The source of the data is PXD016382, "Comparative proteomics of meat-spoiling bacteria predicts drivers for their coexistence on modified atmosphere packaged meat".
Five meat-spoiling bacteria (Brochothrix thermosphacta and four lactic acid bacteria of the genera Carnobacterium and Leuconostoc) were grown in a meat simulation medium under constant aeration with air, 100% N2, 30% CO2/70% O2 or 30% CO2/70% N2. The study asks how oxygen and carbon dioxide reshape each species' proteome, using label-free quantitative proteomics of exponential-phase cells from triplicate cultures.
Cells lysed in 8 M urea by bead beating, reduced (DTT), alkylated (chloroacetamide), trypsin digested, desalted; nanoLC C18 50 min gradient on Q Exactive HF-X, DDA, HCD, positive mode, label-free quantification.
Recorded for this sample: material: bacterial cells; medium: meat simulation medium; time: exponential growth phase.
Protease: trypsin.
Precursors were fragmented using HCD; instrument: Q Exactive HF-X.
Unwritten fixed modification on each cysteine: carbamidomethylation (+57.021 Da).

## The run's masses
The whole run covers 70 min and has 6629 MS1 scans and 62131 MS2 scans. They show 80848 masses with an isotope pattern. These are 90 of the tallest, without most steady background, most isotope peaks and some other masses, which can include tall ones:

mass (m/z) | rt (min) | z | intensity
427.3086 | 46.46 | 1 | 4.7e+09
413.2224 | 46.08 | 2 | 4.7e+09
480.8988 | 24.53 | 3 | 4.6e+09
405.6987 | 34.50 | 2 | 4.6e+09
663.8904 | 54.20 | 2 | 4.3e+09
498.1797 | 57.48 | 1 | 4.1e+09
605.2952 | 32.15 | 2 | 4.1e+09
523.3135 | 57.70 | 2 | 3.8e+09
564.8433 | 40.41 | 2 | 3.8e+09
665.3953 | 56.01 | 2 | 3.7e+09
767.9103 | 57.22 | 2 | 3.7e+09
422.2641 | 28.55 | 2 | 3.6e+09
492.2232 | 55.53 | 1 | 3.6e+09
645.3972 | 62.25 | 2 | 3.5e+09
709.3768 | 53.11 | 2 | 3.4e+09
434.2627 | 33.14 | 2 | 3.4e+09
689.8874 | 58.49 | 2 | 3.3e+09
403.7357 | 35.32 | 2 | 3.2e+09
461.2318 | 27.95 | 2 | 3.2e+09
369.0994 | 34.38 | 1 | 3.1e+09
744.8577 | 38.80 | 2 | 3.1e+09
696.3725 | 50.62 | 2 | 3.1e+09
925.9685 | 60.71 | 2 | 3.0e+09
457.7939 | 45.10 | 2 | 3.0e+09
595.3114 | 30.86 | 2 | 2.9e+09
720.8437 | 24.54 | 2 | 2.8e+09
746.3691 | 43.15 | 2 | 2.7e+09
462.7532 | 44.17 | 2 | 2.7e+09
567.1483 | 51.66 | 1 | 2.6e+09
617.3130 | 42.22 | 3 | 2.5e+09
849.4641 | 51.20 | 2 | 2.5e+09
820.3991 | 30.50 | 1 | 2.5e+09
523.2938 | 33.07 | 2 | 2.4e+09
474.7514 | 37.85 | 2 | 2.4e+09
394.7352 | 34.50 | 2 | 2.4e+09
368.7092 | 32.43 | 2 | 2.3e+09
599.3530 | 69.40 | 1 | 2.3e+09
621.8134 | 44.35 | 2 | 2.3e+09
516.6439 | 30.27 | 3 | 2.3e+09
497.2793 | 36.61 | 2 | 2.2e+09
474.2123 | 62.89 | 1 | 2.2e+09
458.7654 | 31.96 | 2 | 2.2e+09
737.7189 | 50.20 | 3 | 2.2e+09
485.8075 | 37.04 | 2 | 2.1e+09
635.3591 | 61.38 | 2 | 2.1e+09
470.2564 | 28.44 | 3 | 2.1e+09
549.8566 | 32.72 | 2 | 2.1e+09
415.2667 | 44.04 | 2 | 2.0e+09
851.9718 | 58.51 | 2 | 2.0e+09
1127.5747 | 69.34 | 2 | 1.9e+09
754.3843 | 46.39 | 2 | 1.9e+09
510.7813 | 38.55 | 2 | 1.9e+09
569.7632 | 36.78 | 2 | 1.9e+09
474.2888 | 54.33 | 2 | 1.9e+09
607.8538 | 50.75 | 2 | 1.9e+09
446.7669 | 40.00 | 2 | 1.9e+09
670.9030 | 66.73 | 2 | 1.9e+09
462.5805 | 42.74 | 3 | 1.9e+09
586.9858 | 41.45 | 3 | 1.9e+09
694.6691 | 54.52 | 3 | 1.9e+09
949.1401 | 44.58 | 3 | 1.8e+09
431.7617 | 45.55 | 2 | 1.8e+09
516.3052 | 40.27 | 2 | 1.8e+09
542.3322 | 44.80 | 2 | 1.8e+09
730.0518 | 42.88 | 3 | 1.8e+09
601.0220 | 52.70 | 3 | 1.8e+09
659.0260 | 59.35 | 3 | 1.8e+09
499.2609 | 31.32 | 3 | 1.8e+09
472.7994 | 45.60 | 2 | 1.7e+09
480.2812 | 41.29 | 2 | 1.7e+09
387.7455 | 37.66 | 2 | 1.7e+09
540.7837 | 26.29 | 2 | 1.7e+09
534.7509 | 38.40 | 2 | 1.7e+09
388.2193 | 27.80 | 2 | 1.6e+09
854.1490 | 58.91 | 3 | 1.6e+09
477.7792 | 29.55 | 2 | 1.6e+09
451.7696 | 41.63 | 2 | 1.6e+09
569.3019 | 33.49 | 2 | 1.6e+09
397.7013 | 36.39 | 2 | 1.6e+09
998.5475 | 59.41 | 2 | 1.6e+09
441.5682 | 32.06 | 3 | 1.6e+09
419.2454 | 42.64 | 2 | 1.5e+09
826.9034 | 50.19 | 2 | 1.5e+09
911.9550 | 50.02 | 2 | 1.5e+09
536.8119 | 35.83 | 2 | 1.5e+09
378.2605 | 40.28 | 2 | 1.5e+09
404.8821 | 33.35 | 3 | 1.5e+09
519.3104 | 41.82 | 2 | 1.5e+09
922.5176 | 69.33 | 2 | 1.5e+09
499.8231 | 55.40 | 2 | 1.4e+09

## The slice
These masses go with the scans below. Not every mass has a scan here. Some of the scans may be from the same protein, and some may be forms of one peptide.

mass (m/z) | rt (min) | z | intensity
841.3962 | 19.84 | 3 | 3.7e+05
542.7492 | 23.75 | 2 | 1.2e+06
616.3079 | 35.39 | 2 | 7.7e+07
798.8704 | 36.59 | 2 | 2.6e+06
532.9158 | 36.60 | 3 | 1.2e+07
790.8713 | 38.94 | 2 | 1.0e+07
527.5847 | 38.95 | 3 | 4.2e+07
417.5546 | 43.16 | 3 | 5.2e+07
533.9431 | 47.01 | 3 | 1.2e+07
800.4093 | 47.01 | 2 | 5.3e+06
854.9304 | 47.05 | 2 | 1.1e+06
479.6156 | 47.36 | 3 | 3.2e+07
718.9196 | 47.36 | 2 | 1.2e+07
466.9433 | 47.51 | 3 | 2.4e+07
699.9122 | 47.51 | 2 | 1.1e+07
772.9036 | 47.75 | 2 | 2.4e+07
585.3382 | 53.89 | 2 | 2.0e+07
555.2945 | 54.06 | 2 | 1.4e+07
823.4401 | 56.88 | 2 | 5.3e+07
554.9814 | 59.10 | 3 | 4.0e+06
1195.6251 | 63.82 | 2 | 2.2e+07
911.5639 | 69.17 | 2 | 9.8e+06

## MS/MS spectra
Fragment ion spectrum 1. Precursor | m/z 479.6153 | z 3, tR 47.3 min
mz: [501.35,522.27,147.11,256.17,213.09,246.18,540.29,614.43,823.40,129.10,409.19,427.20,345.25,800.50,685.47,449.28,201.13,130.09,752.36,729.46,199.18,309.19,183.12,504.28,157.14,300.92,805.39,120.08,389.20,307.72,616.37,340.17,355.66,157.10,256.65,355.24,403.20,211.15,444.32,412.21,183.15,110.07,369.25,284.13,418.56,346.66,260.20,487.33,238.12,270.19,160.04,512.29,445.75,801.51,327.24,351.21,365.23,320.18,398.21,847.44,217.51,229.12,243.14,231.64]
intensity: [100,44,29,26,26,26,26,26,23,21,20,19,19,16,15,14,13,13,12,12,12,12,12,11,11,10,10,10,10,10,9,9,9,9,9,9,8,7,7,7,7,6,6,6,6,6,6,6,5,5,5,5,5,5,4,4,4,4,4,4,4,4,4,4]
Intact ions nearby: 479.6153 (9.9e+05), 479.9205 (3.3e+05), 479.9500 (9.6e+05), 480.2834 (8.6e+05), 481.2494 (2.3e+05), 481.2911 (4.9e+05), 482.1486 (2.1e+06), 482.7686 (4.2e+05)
Best match: TTHSIPDALGVVVK
Posterior probability: 99%
Not ruled out: none close
From: Ribonuclease J (rnj, A0AAW9K8Y8)
Assignments:
mz,ion
110.07,immonium H
129.10,y1-H2O
130.09,y1-NH3
147.11,y1
157.10,GV internal
183.12,SI-H2O internal
183.15,IP-CO internal
201.13,SI internal
211.15,IP internal
213.09,PD internal
246.18,y2
256.17,GVV internal
270.19,LGV internal
284.13,PDA internal
307.72,y6++
327.24,y3-H2O
340.17,b3
345.25,y3
355.24,GVVV internal
369.25,LGVV internal
403.20,b8-H2O++
409.19,b4-H2O
412.21,b8++
427.20,b4
444.32,y4
449.28,y9++
501.35,y5
512.29,a5
522.27,b5-H2O
540.29,b5
614.43,y6
685.47,y7
752.36,b7
800.50,y8
805.39,b8-H2O
823.40,b8

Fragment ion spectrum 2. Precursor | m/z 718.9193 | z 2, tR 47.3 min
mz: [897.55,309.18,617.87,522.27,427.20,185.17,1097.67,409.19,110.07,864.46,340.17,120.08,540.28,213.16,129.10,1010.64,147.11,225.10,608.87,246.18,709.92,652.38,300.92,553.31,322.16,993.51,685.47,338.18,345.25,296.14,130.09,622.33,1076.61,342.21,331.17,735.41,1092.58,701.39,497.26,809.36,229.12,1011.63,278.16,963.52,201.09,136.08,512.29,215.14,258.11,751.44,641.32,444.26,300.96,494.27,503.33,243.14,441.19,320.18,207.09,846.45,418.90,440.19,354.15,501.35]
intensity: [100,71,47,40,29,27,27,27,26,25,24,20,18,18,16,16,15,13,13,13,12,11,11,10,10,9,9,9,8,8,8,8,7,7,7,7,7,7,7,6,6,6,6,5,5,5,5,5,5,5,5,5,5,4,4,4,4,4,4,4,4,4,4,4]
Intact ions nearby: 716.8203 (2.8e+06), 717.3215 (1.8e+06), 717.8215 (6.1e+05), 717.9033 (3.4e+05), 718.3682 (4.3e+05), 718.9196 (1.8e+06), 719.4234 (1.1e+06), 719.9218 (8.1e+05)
The same neutral mass as scan 1, at another charge and at about the same time. The peaks in common include that scan's b3, b4, b5, y1, y2, y3, y5 and y7.
Best match: TTHSIPDALGVVVK
Posterior probability: 99%
Not ruled out: none close
From: Ribonuclease J (rnj, A0AAW9K8Y8)
Assignments:
mz,ion
110.07,immonium H
129.10,y1-H2O
130.09,y1-NH3
147.11,y1
207.09,HS-H2O internal
225.10,HS internal
246.18,y2
320.18,HSI-H2O internal
322.16,b3-H2O
338.18,HSI internal
340.17,b3
345.25,y3
409.19,b4-H2O
427.20,b4
497.26,b10++
501.35,y5
512.29,a5
522.27,b5-H2O
540.28,b5
553.31,PDALGV internal
608.87,y12-H2O++
617.87,y12++
685.47,y7
709.92,precursor-H2O++
897.55,y9
993.51,b10
1010.64,y10
1092.58,b11
1097.67,y11

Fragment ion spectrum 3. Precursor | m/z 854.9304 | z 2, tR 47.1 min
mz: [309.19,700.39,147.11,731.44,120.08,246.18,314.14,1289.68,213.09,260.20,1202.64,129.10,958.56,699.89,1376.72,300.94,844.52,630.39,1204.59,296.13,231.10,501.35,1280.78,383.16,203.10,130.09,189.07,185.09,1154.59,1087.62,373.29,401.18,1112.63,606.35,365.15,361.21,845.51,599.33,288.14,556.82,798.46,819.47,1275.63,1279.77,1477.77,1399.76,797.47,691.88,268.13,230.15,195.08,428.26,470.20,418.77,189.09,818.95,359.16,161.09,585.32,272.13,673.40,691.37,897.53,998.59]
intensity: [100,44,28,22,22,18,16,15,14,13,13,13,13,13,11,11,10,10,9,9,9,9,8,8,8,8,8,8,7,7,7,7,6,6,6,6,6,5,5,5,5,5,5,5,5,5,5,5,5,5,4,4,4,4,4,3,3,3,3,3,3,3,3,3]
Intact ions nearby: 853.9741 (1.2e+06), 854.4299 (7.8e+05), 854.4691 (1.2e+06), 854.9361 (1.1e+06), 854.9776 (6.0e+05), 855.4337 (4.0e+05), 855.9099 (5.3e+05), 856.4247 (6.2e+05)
Best match: ETTSSDENLTEQLIK picked at isotope +1
Posterior probability: 99%
Not ruled out: none close
From: Ribonuclease J (rnj, A0AAW9K8Y8)
Assignments:
mz,ion
129.10,y1-H2O
130.09,y1-NH3
147.11,y1
203.10,a2
213.09,b2-H2O
231.10,b2
260.20,y2
314.14,b3-H2O
359.16,TEQ internal
373.29,y3
401.18,b4-H2O
501.35,y4
630.39,y5
731.44,y6
844.52,y7
958.56,y8
1087.62,y9
1202.64,y10
1289.68,y11
1376.72,y12
1477.77,y13

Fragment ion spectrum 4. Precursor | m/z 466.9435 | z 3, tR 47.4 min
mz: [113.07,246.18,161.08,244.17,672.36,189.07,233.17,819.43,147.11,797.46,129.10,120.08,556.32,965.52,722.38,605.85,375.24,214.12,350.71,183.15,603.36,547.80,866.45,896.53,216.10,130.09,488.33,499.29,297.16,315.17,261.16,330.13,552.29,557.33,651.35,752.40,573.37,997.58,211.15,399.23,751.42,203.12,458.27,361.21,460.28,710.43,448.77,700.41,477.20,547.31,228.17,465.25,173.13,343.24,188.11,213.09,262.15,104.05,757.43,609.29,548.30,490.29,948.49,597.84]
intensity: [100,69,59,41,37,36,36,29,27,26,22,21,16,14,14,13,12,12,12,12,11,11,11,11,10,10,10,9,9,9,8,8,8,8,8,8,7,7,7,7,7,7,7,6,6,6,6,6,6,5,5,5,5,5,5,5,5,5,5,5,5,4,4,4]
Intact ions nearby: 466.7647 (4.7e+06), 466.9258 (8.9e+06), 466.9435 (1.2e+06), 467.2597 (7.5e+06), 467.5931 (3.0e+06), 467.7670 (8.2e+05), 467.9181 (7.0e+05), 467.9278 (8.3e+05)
Best match: TKDILAGPDILSR
Posterior probability: 90%
Not ruled out: none close
From: Ribonuclease J (rnj, A0AAW9K8Y8)
Assignments:
mz,ion
262.15,y2
350.71,y6++
375.24,y3
458.27,b4
488.33,y4
603.36,y5
700.41,y6
757.43,y7
Likely interfering peptide: GMVNTVSHLVDVK/3 at m/z 466.92, with y1 147.11, b2 189.07, y2 246.18, y3 361.21, y4 460.28, y5 573.37, y6 710.43, y7 797.46, y8 896.53, y9 997.58

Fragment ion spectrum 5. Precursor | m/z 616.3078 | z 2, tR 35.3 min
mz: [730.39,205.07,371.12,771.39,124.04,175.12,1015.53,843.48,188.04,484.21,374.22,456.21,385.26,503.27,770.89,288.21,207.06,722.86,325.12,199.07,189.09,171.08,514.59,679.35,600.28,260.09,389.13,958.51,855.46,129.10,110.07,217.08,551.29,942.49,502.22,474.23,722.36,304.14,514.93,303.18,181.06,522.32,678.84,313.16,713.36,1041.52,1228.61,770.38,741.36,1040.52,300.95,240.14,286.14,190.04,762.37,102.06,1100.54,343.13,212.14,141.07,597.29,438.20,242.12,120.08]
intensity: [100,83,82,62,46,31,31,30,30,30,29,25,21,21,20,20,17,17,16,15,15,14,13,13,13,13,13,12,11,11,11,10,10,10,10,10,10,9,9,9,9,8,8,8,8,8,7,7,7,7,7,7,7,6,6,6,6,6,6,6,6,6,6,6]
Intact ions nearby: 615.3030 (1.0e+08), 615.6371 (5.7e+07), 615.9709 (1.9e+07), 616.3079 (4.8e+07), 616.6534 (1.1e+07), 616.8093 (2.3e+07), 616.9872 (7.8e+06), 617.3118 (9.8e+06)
Best match: ESGDLINEAQR
Posterior probability: 99%
Not ruled out: none close
From: Ribonuclease J (rnj, A0AAW9K8Y8)
Assignments:
mz,ion
102.06,a1
175.12,y1
189.09,a2
199.07,b2-H2O
217.08,b2
260.09,SGD internal
286.14,GDL internal
303.18,y2
371.12,b4-H2O
374.22,y3
389.13,b4
474.23,a5
484.21,b5-H2O
502.22,b5
503.27,y4
600.28,y5-NH3
713.36,y6-NH3
730.39,y6
843.48,y7
958.51,y8
1015.53,y9

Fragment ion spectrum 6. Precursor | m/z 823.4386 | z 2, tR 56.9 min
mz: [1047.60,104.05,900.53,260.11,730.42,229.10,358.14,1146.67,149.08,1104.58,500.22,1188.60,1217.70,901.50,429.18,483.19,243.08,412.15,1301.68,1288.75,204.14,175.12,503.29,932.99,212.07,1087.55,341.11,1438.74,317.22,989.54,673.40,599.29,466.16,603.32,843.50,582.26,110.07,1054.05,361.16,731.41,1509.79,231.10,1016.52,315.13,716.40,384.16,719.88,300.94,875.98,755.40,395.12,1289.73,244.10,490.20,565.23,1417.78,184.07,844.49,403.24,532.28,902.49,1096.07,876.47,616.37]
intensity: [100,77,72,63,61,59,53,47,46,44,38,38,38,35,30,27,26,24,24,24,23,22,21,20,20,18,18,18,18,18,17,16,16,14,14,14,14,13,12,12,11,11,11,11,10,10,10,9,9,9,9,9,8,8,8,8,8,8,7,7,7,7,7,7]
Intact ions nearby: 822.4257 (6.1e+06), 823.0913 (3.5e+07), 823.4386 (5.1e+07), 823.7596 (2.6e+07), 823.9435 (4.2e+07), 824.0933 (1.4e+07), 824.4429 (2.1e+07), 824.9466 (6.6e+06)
Best match: NNEAAVFGIGGLGEIGK
Posterior probability: 90%
Not ruled out: none close
From: Ribonuclease J (rnj, A0AAW9K8Y8)
Assignments:
mz,ion
204.14,y2
212.07,b2-NH3
229.10,b2
244.10,NE internal
315.13,NEA internal
317.22,y3
341.11,b3-NH3
358.14,b3
412.15,b4-NH3
429.18,b4
483.19,b5-NH3
500.22,b5
503.29,y5
582.26,b6-NH3
599.29,b6
616.37,y6
673.40,y7
730.42,y8
843.50,y9
900.53,y10
1047.60,y11
1146.67,y12
1217.70,y13
1288.75,y14
1417.78,y15
Likely interfering peptide: MQTEINGAIAHLTADNALAEIDR/3 at m/z 823.09, with y1 175.12, b2 260.11, b3 361.16, y3 403.24, b4 490.20, y4 532.28, y5 603.32, y6 716.40, y9 1016.52, y10 1087.55, y11 1188.60, y12 1301.68, y13 1438.74, y14 1509.79

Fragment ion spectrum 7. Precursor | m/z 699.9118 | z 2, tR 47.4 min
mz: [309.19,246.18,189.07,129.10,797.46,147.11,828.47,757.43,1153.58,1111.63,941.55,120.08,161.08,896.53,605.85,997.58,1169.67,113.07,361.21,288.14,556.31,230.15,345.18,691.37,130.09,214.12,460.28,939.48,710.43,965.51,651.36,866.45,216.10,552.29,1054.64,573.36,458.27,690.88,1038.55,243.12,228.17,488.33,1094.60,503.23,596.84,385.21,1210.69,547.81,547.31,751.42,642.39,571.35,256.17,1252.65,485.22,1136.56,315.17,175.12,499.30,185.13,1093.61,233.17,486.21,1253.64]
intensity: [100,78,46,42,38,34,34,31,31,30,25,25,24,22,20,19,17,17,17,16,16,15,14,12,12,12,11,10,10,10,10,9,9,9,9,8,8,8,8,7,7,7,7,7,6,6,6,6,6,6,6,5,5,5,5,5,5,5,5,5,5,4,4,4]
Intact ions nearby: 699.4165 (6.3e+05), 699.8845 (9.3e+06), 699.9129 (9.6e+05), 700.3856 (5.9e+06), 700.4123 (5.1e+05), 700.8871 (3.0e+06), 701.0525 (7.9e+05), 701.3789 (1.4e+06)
The same neutral mass as scan 4, at another charge and at about the same time. The peaks in common include scan 4's b4, y4 and y7.
Best match: TKDILAGPDILSR
Posterior probability: 99%
Not ruled out: none close
From: Ribonuclease J (rnj, A0AAW9K8Y8)
Assignments:
mz,ion
175.12,y1
230.15,b2
345.18,b3
458.27,b4
488.33,y4
571.35,b5
642.39,b6
757.43,y7
828.47,y8
941.55,y9
1054.64,y10
1169.67,y11
Likely interfering peptide: GMVNTVSHLVDVK/2 at m/z 699.88, with y1 147.11, b2 189.07, y2 246.18, b3 288.14, y3 361.21, y4 460.28, b5 503.23, y5 573.36, y6 710.43, y7 797.46, y8 896.53, b9 939.48, y9 997.58, y10 1111.63, b11 1153.58, y11 1210.69, b12 1252.65

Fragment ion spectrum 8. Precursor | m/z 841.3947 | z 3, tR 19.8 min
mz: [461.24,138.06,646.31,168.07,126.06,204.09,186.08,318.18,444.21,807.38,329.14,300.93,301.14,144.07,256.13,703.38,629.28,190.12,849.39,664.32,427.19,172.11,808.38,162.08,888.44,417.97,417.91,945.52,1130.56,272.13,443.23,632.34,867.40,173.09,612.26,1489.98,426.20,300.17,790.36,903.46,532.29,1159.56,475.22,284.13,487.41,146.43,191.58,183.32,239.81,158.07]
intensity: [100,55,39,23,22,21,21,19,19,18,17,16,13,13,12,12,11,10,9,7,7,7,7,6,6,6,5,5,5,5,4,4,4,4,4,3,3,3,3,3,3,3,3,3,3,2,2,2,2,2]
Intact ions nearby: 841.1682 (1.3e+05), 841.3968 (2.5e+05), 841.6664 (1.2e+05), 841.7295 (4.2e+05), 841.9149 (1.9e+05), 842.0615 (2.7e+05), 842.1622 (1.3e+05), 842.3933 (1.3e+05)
Best match: not identified

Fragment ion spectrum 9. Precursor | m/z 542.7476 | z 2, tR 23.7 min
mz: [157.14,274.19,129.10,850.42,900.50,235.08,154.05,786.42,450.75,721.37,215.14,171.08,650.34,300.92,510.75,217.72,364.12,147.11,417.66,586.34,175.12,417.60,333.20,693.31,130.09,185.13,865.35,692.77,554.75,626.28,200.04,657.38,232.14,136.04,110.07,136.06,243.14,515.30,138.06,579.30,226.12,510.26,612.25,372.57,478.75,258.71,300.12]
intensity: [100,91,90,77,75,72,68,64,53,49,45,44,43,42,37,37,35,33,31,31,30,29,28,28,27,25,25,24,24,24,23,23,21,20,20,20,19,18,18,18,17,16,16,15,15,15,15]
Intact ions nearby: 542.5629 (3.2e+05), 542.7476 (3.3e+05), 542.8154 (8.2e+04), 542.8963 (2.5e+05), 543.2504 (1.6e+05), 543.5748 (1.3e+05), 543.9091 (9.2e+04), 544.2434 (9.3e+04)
Best match: SM[Oxidation]EAAM[Oxidation]VTGR
Posterior probability: 99%
Not ruled out: none close
From: Ribonuclease J (rnj, A0AAW9K8Y8)
Assignments:
mz,ion
171.08,b2-CH4SO
175.12,y1
232.14,y2
235.08,b2
300.12,b3-CH4SO
333.20,y3
364.12,b3
510.75,precursor-CH4SO++
515.30,y5-CH4SO
579.30,y5
586.34,y6-CH4SO
650.34,y6
657.38,y7-CH4SO
721.37,y7
786.42,y8-CH4SO
850.42,y8

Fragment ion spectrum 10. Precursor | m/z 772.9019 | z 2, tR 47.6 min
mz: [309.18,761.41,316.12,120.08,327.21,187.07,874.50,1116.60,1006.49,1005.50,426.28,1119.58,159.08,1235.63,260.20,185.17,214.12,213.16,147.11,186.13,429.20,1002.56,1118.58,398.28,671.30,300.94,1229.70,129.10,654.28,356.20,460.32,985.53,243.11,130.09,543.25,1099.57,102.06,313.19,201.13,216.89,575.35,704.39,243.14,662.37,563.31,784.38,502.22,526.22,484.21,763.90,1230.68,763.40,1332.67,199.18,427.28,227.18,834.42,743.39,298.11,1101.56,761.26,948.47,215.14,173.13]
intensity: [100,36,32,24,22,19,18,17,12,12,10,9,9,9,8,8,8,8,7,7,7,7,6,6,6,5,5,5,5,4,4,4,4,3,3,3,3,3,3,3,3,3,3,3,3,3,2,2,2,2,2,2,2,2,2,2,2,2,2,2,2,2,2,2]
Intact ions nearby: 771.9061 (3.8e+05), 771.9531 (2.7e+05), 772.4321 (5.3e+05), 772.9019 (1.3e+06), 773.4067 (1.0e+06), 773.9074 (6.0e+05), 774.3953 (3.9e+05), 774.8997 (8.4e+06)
Best match: DAELNQIGEDTVIK
Posterior probability: 99%
Not ruled out: none close
From: Ribonuclease J (rnj, A0AAW9K8Y8)
Assignments:
mz,ion
102.06,immonium E
129.10,y1-H2O
130.09,y1-NH3
147.11,y1
159.08,a2
187.07,b2
260.20,y2
298.11,b3-H2O
316.12,b3
356.20,LNQ internal
429.20,b4
460.32,y4
526.22,b5-NH3
543.25,b5
575.35,y5
654.28,b6-NH3
671.30,b6
704.39,y6
761.41,y7
763.90,precursor-H2O++
874.50,y8
985.53,y9-NH3
1002.56,y9
1099.57,y10-NH3
1116.60,y10

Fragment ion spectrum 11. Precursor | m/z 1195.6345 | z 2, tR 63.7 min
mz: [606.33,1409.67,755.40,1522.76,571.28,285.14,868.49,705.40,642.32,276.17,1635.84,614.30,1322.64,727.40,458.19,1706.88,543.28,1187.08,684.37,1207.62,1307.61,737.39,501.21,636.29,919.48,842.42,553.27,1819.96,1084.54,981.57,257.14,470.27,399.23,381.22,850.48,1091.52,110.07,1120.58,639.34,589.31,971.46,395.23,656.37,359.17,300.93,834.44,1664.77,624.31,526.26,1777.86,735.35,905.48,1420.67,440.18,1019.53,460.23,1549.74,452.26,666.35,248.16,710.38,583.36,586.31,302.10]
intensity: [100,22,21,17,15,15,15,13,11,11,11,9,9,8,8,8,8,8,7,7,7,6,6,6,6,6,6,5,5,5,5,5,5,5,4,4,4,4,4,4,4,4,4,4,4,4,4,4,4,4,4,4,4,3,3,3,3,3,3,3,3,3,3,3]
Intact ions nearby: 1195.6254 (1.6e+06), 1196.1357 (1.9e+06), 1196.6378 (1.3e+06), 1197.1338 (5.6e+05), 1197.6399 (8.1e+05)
Best match: IGDEGVLALLSDSTNAEVPNFTK
Posterior probability: 90%
Not ruled out: none close
From: Ribonuclease J (rnj, A0AAW9K8Y8)
Assignments:
mz,ion
248.16,y2
302.10,GDE internal
359.17,PNF internal
395.23,y3
399.23,EGVL internal
460.23,PNFT internal
543.28,a6
553.27,b6-H2O
571.28,b6
589.31,y5-NH3
606.33,y5
656.37,a7
666.35,b7-H2O
684.37,b7
705.40,y6
737.39,b8-H2O
755.40,b8
834.44,y7
850.48,b9-H2O
868.49,b9
905.48,y8
981.57,b10
1019.53,y9
1120.58,y10
1207.62,y11
1322.64,y12
1409.67,y13
1522.76,y14
1635.84,y15
1706.88,y16
1819.96,y17

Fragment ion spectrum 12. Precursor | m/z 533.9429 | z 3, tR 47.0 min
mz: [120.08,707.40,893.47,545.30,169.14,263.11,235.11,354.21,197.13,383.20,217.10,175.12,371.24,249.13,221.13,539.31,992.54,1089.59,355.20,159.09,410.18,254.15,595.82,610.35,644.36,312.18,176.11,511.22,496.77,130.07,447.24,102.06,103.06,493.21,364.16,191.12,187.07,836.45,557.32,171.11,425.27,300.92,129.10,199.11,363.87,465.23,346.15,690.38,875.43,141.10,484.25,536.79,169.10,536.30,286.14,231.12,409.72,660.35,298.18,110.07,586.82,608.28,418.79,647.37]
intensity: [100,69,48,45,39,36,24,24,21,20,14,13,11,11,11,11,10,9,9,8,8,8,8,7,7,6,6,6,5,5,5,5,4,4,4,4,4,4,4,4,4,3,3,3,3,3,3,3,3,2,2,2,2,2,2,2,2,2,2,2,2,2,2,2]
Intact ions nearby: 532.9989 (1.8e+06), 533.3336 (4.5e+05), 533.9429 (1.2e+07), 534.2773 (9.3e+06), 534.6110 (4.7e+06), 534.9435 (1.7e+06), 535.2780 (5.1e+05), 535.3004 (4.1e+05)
Best match: FDFTPVGEPANLHR
Posterior probability: 99%
Not ruled out: none close
From: Ribonuclease J (rnj, A0AAW9K8Y8)
Assignments:
mz,ion
102.06,immonium E
110.07,immonium H
120.08,immonium F
141.10,PA-CO internal
169.10,PA internal
169.14,PV-CO internal
171.11,TP-CO internal
175.12,y1
187.07,GE internal
197.13,PV internal
199.11,TP internal
221.13,FT-CO internal
231.12,FT-H2O internal
235.11,a2
249.13,FT internal
254.15,PVG internal
263.11,b2
286.14,VGE internal
298.18,TPV internal
312.18,y2
354.21,y6++
355.20,TPVG internal
383.20,PVGE internal
409.72,y7-H2O++
410.18,b3
425.27,y3
447.24,y8++
493.21,b4-H2O
496.77,y9++
511.22,b4
536.30,y10-H2O++
536.79,y10-NH3++
539.31,y4
545.30,y10++
586.82,y11-H2O++
595.82,y11++
608.28,b5
610.35,y5
660.35,y12-H2O++
690.38,y6-NH3
707.40,y6
836.45,y7
893.47,y8
992.54,y9
1089.59,y10

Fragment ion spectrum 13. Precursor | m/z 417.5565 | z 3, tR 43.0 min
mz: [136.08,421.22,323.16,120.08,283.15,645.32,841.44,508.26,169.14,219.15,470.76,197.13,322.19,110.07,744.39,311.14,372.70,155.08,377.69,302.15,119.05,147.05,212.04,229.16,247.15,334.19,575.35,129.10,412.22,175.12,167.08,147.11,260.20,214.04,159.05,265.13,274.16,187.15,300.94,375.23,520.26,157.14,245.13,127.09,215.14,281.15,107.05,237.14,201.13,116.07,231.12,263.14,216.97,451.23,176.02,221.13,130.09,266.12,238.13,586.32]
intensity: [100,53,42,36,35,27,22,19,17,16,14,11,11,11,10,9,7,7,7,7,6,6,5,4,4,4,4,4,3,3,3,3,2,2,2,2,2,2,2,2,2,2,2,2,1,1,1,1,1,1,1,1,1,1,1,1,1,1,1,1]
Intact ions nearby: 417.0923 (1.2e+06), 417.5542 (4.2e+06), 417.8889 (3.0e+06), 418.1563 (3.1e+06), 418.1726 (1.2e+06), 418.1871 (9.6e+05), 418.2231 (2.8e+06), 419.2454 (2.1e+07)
Best match: YFVPVHGEFR
Posterior probability: 99%
Not ruled out: none close
From: Ribonuclease J (rnj, A0AAW9K8Y8)
Assignments:
mz,ion
110.07,immonium H
120.08,immonium F
136.08,immonium Y
169.14,VP-CO internal
175.12,y1
197.13,VP internal
219.15,FV-CO internal
237.14,VH internal
247.15,FV internal
281.15,y7+++
283.15,a2
311.14,b2
322.19,y2
323.16,y5++
334.19,PVH internal
372.70,y6++
412.22,y7-H2O++
421.22,y7++
451.23,y3
470.76,y8++
508.26,y4
520.26,PVHGE internal
645.32,y5
744.39,y6
841.44,y7

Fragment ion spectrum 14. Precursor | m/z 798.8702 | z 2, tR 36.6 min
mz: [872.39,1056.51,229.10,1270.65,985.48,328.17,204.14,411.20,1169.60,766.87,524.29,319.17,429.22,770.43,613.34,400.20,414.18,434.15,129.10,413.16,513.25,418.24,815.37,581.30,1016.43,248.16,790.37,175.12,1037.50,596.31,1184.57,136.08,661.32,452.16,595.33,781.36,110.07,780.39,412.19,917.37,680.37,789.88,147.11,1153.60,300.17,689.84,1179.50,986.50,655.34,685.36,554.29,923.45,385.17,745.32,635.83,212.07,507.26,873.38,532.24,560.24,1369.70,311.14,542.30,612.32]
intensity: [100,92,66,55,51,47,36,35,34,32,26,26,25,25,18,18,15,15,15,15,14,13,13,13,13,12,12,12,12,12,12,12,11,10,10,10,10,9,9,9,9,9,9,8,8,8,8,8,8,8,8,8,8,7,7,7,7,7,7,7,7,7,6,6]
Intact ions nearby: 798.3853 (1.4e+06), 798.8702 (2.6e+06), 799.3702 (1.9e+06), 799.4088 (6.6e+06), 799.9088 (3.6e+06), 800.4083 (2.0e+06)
Best match: M[Oxidation]AGHFNAGDVYVDGK
Posterior probability: 99%
Not ruled out: none close
From: Ribonuclease J (rnj, A0AAW9K8Y8)
Assignments:
mz,ion
110.07,immonium H
129.10,y1-H2O
136.08,immonium Y
147.11,y1
204.14,y2
319.17,y3
385.17,a4
413.16,b4
418.24,y4
532.24,a5
560.24,b5
581.30,y5
661.32,y12++
680.37,y6
689.84,y13++
745.32,b7
766.87,precursor-CH4SO++
789.88,precursor-H2O++
790.37,precursor-H2O++ 13C
917.37,b9
923.45,y9
1016.43,b10
1037.50,y10
1179.50,b11
1184.57,y11
Likely interfering peptide: NNVTIAIGCTGGQHR/2 at m/z 799.41, with y1 175.12, b2 229.10, b3 328.17, b4 429.22, b5 542.30, y5 554.29, b6 613.34, y6 655.34, y7 815.37, y8 872.39, y9 985.48, y10 1056.51, y11 1169.60, y12 1270.65

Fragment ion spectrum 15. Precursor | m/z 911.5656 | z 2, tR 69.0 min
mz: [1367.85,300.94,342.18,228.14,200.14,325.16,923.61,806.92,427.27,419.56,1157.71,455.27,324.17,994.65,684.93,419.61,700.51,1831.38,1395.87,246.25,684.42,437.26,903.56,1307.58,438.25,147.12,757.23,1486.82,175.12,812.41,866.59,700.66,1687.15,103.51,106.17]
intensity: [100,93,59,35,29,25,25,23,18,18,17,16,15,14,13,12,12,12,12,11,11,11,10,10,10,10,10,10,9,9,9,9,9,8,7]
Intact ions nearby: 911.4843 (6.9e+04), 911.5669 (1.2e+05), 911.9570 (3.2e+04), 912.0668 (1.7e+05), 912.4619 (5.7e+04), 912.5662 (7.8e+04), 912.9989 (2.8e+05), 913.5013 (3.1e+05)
Best match: QVNIPIYAGPLALALIR
Posterior probability: 99%
Not ruled out: none close
From: Ribonuclease J (rnj, A0AAW9K8Y8)
Assignments:
mz,ion
175.12,y1
200.14,a2
228.14,b2
324.17,b3-H2O
325.16,b3-NH3
342.18,b3
427.27,a4
437.26,b4-H2O
438.25,b4-NH3
455.27,b4
684.42,y13++
866.59,y8
923.61,y9
994.65,y10
1157.71,y11
1367.85,y13

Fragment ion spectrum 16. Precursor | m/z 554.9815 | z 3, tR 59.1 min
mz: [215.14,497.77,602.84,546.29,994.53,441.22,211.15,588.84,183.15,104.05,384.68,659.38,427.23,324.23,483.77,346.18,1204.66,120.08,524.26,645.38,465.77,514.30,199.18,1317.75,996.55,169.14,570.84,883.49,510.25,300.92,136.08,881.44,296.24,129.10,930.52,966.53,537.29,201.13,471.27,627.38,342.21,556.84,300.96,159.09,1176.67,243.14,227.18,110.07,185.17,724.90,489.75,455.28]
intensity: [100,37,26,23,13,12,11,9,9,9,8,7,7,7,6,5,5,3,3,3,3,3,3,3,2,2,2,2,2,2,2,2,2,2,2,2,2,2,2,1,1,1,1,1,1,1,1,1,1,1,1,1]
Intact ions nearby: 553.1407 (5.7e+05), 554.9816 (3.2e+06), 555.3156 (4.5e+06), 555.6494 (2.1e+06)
Best match: TERHPM[Oxidation]ILPIIMPV
Posterior probability: 99%
Not ruled out: none close
From: Ribonuclease J (rnj, A0AAW9K8Y8)
Assignments:
mz,ion
104.05,immonium M
110.07,immonium H
183.15,LP-CO internal
199.18,IL-CO internal
211.15,LP internal
215.14,y2
227.18,IL internal
324.23,ILP internal
346.18,y3
384.68,b6++
441.22,b7++
471.27,PM[Oxidation]IL internal
497.77,b8++
524.26,b4
537.29,b9-H2O++
546.29,b9++
602.84,b10++
659.38,b11++
724.90,b12++
881.44,b7
966.53,a8
994.53,b8
1176.67,a10
1204.66,b10
1317.75,b11

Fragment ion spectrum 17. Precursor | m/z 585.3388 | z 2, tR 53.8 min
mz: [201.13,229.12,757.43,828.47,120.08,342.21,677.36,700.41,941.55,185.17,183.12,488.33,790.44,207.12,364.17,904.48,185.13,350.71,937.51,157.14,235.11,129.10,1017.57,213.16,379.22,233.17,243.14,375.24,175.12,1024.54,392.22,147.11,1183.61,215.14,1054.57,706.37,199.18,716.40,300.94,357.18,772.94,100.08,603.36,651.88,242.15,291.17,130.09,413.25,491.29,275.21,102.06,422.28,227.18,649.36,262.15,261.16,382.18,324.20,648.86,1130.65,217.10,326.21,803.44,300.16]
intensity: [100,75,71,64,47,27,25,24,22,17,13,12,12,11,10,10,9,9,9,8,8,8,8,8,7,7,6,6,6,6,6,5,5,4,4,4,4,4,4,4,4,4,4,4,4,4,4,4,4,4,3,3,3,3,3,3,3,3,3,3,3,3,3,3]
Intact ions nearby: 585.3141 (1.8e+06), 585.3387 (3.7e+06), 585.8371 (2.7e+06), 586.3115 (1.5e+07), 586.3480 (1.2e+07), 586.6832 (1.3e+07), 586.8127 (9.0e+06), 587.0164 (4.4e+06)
Compared with scan 4, this peptide measures about 229.15 Da lighter. Recurring here: that scan's y2, y3, y4, y5, y6, y6++ and y7. Moved by the same mass: scan 4's b4 to 229.12 (b2 here).
Best match: DILAGPDILSR
Posterior probability: 99%
Not ruled out: none close
From: Ribonuclease J (rnj, A0AAW9K8Y8)
Assignments:
mz,ion
157.14,LA-CO internal
175.12,y1
185.13,LA internal
199.18,IL-CO internal
201.13,a2
227.18,IL internal
229.12,b2
242.15,LAG internal
262.15,y2
324.20,b3-H2O
342.21,b3
350.71,y6++
375.24,y3
379.22,y7++
413.25,b4
488.33,y4
603.36,y5
700.41,y6
757.43,y7
828.47,y8
941.55,y9

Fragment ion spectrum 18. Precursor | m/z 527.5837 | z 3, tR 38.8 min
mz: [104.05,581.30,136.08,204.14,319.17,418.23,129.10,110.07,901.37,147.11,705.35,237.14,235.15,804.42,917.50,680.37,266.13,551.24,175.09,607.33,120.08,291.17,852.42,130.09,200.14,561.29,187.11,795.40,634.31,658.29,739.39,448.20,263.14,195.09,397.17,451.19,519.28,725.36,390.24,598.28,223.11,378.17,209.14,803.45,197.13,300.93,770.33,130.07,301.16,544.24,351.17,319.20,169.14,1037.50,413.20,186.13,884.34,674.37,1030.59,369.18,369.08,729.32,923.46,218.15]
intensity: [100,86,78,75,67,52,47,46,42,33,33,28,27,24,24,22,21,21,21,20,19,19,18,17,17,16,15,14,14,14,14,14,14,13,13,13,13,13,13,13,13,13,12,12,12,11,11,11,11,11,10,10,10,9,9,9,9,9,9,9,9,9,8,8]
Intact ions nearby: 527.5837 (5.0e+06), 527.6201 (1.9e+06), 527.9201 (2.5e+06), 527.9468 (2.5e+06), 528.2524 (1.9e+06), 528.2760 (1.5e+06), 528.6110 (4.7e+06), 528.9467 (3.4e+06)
Relative to scan 14, the neutral mass is about 16.00 Da lighter. Recurring here: scan 14's y1, y2, y3, y4, y5, y6, y9 and y10. Shifted by that mass: scan 14's b4 to 397.17, b5 to 544.24, b7 to 729.32, b9 to 901.37.
Best match: MAGHFNAGDVYVDGK
Posterior probability: 99%
Not ruled out: none close
From: Ribonuclease J (rnj, A0AAW9K8Y8)
Assignments:
mz,ion
104.05,immonium M
110.07,immonium H
120.08,immonium F
129.10,y1-H2O
130.09,y1-NH3
136.08,immonium Y
147.11,y1
175.09,a2
186.13,y2-H2O
187.11,y2-NH3
195.09,GH internal
204.14,y2
235.15,VY-CO internal
263.14,VY internal
266.13,AGH internal
301.16,y3-H2O
319.17,y3
369.18,a4
378.17,DVY internal
397.17,b4
413.20,AGHF internal
418.23,y4
451.19,b9++
544.24,b5
581.30,y5
658.29,b6
680.37,y6
725.36,y14++
729.32,b7
795.40,y7
852.42,y8
884.34,b9-NH3
901.37,b9
923.46,y9
1037.50,y10

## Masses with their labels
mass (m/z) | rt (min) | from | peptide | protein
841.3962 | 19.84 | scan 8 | unknown | -
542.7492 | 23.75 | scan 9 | SM[Oxidation]EAAM[Oxidation]VTGR | rnj
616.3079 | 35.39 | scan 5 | ESGDLINEAQR | rnj
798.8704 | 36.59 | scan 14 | M[Oxidation]AGHFNAGDVYVDGK | rnj
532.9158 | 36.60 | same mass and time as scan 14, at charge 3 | M[Oxidation]AGHFNAGDVYVDGK | rnj
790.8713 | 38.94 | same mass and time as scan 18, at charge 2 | MAGHFNAGDVYVDGK | rnj
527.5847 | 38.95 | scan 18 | MAGHFNAGDVYVDGK | rnj
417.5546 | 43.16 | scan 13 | YFVPVHGEFR | rnj
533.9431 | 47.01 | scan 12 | FDFTPVGEPANLHR | rnj
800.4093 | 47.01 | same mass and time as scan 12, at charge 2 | FDFTPVGEPANLHR | rnj
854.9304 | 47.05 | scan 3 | ETTSSDENLTEQLIK picked at isotope +1 | rnj
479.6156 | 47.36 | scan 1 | TTHSIPDALGVVVK | rnj
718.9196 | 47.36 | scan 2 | TTHSIPDALGVVVK | rnj
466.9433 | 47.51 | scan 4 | TKDILAGPDILSR | rnj
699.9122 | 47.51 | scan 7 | TKDILAGPDILSR | rnj
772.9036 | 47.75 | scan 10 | DAELNQIGEDTVIK | rnj
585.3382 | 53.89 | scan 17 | DILAGPDILSR | rnj
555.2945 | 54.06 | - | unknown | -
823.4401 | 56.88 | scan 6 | NNEAAVFGIGGLGEIGK | rnj
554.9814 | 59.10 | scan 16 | TERHPM[Oxidation]ILPIIMPV | rnj
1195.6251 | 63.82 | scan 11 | IGDEGVLALLSDSTNAEVPNFTK | rnj
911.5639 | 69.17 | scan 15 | QVNIPIYAGPLALALIR | rnj

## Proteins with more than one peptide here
- Scans 1, 2, 3, 4, 5, 6, 7, 9, 10, 11, 12, 13, 14, 15, 16, 17 and 18: 14 peptides of Ribonuclease J (rnj, A0AAW9K8Y8). These scans cover residues 7-23, 90-106, 117-130, 141-154, 168-181, 185-207, 259-268, 386-395, 432-446, 478-490, 497-507, 515-529 and 544-557 of its 557 residues.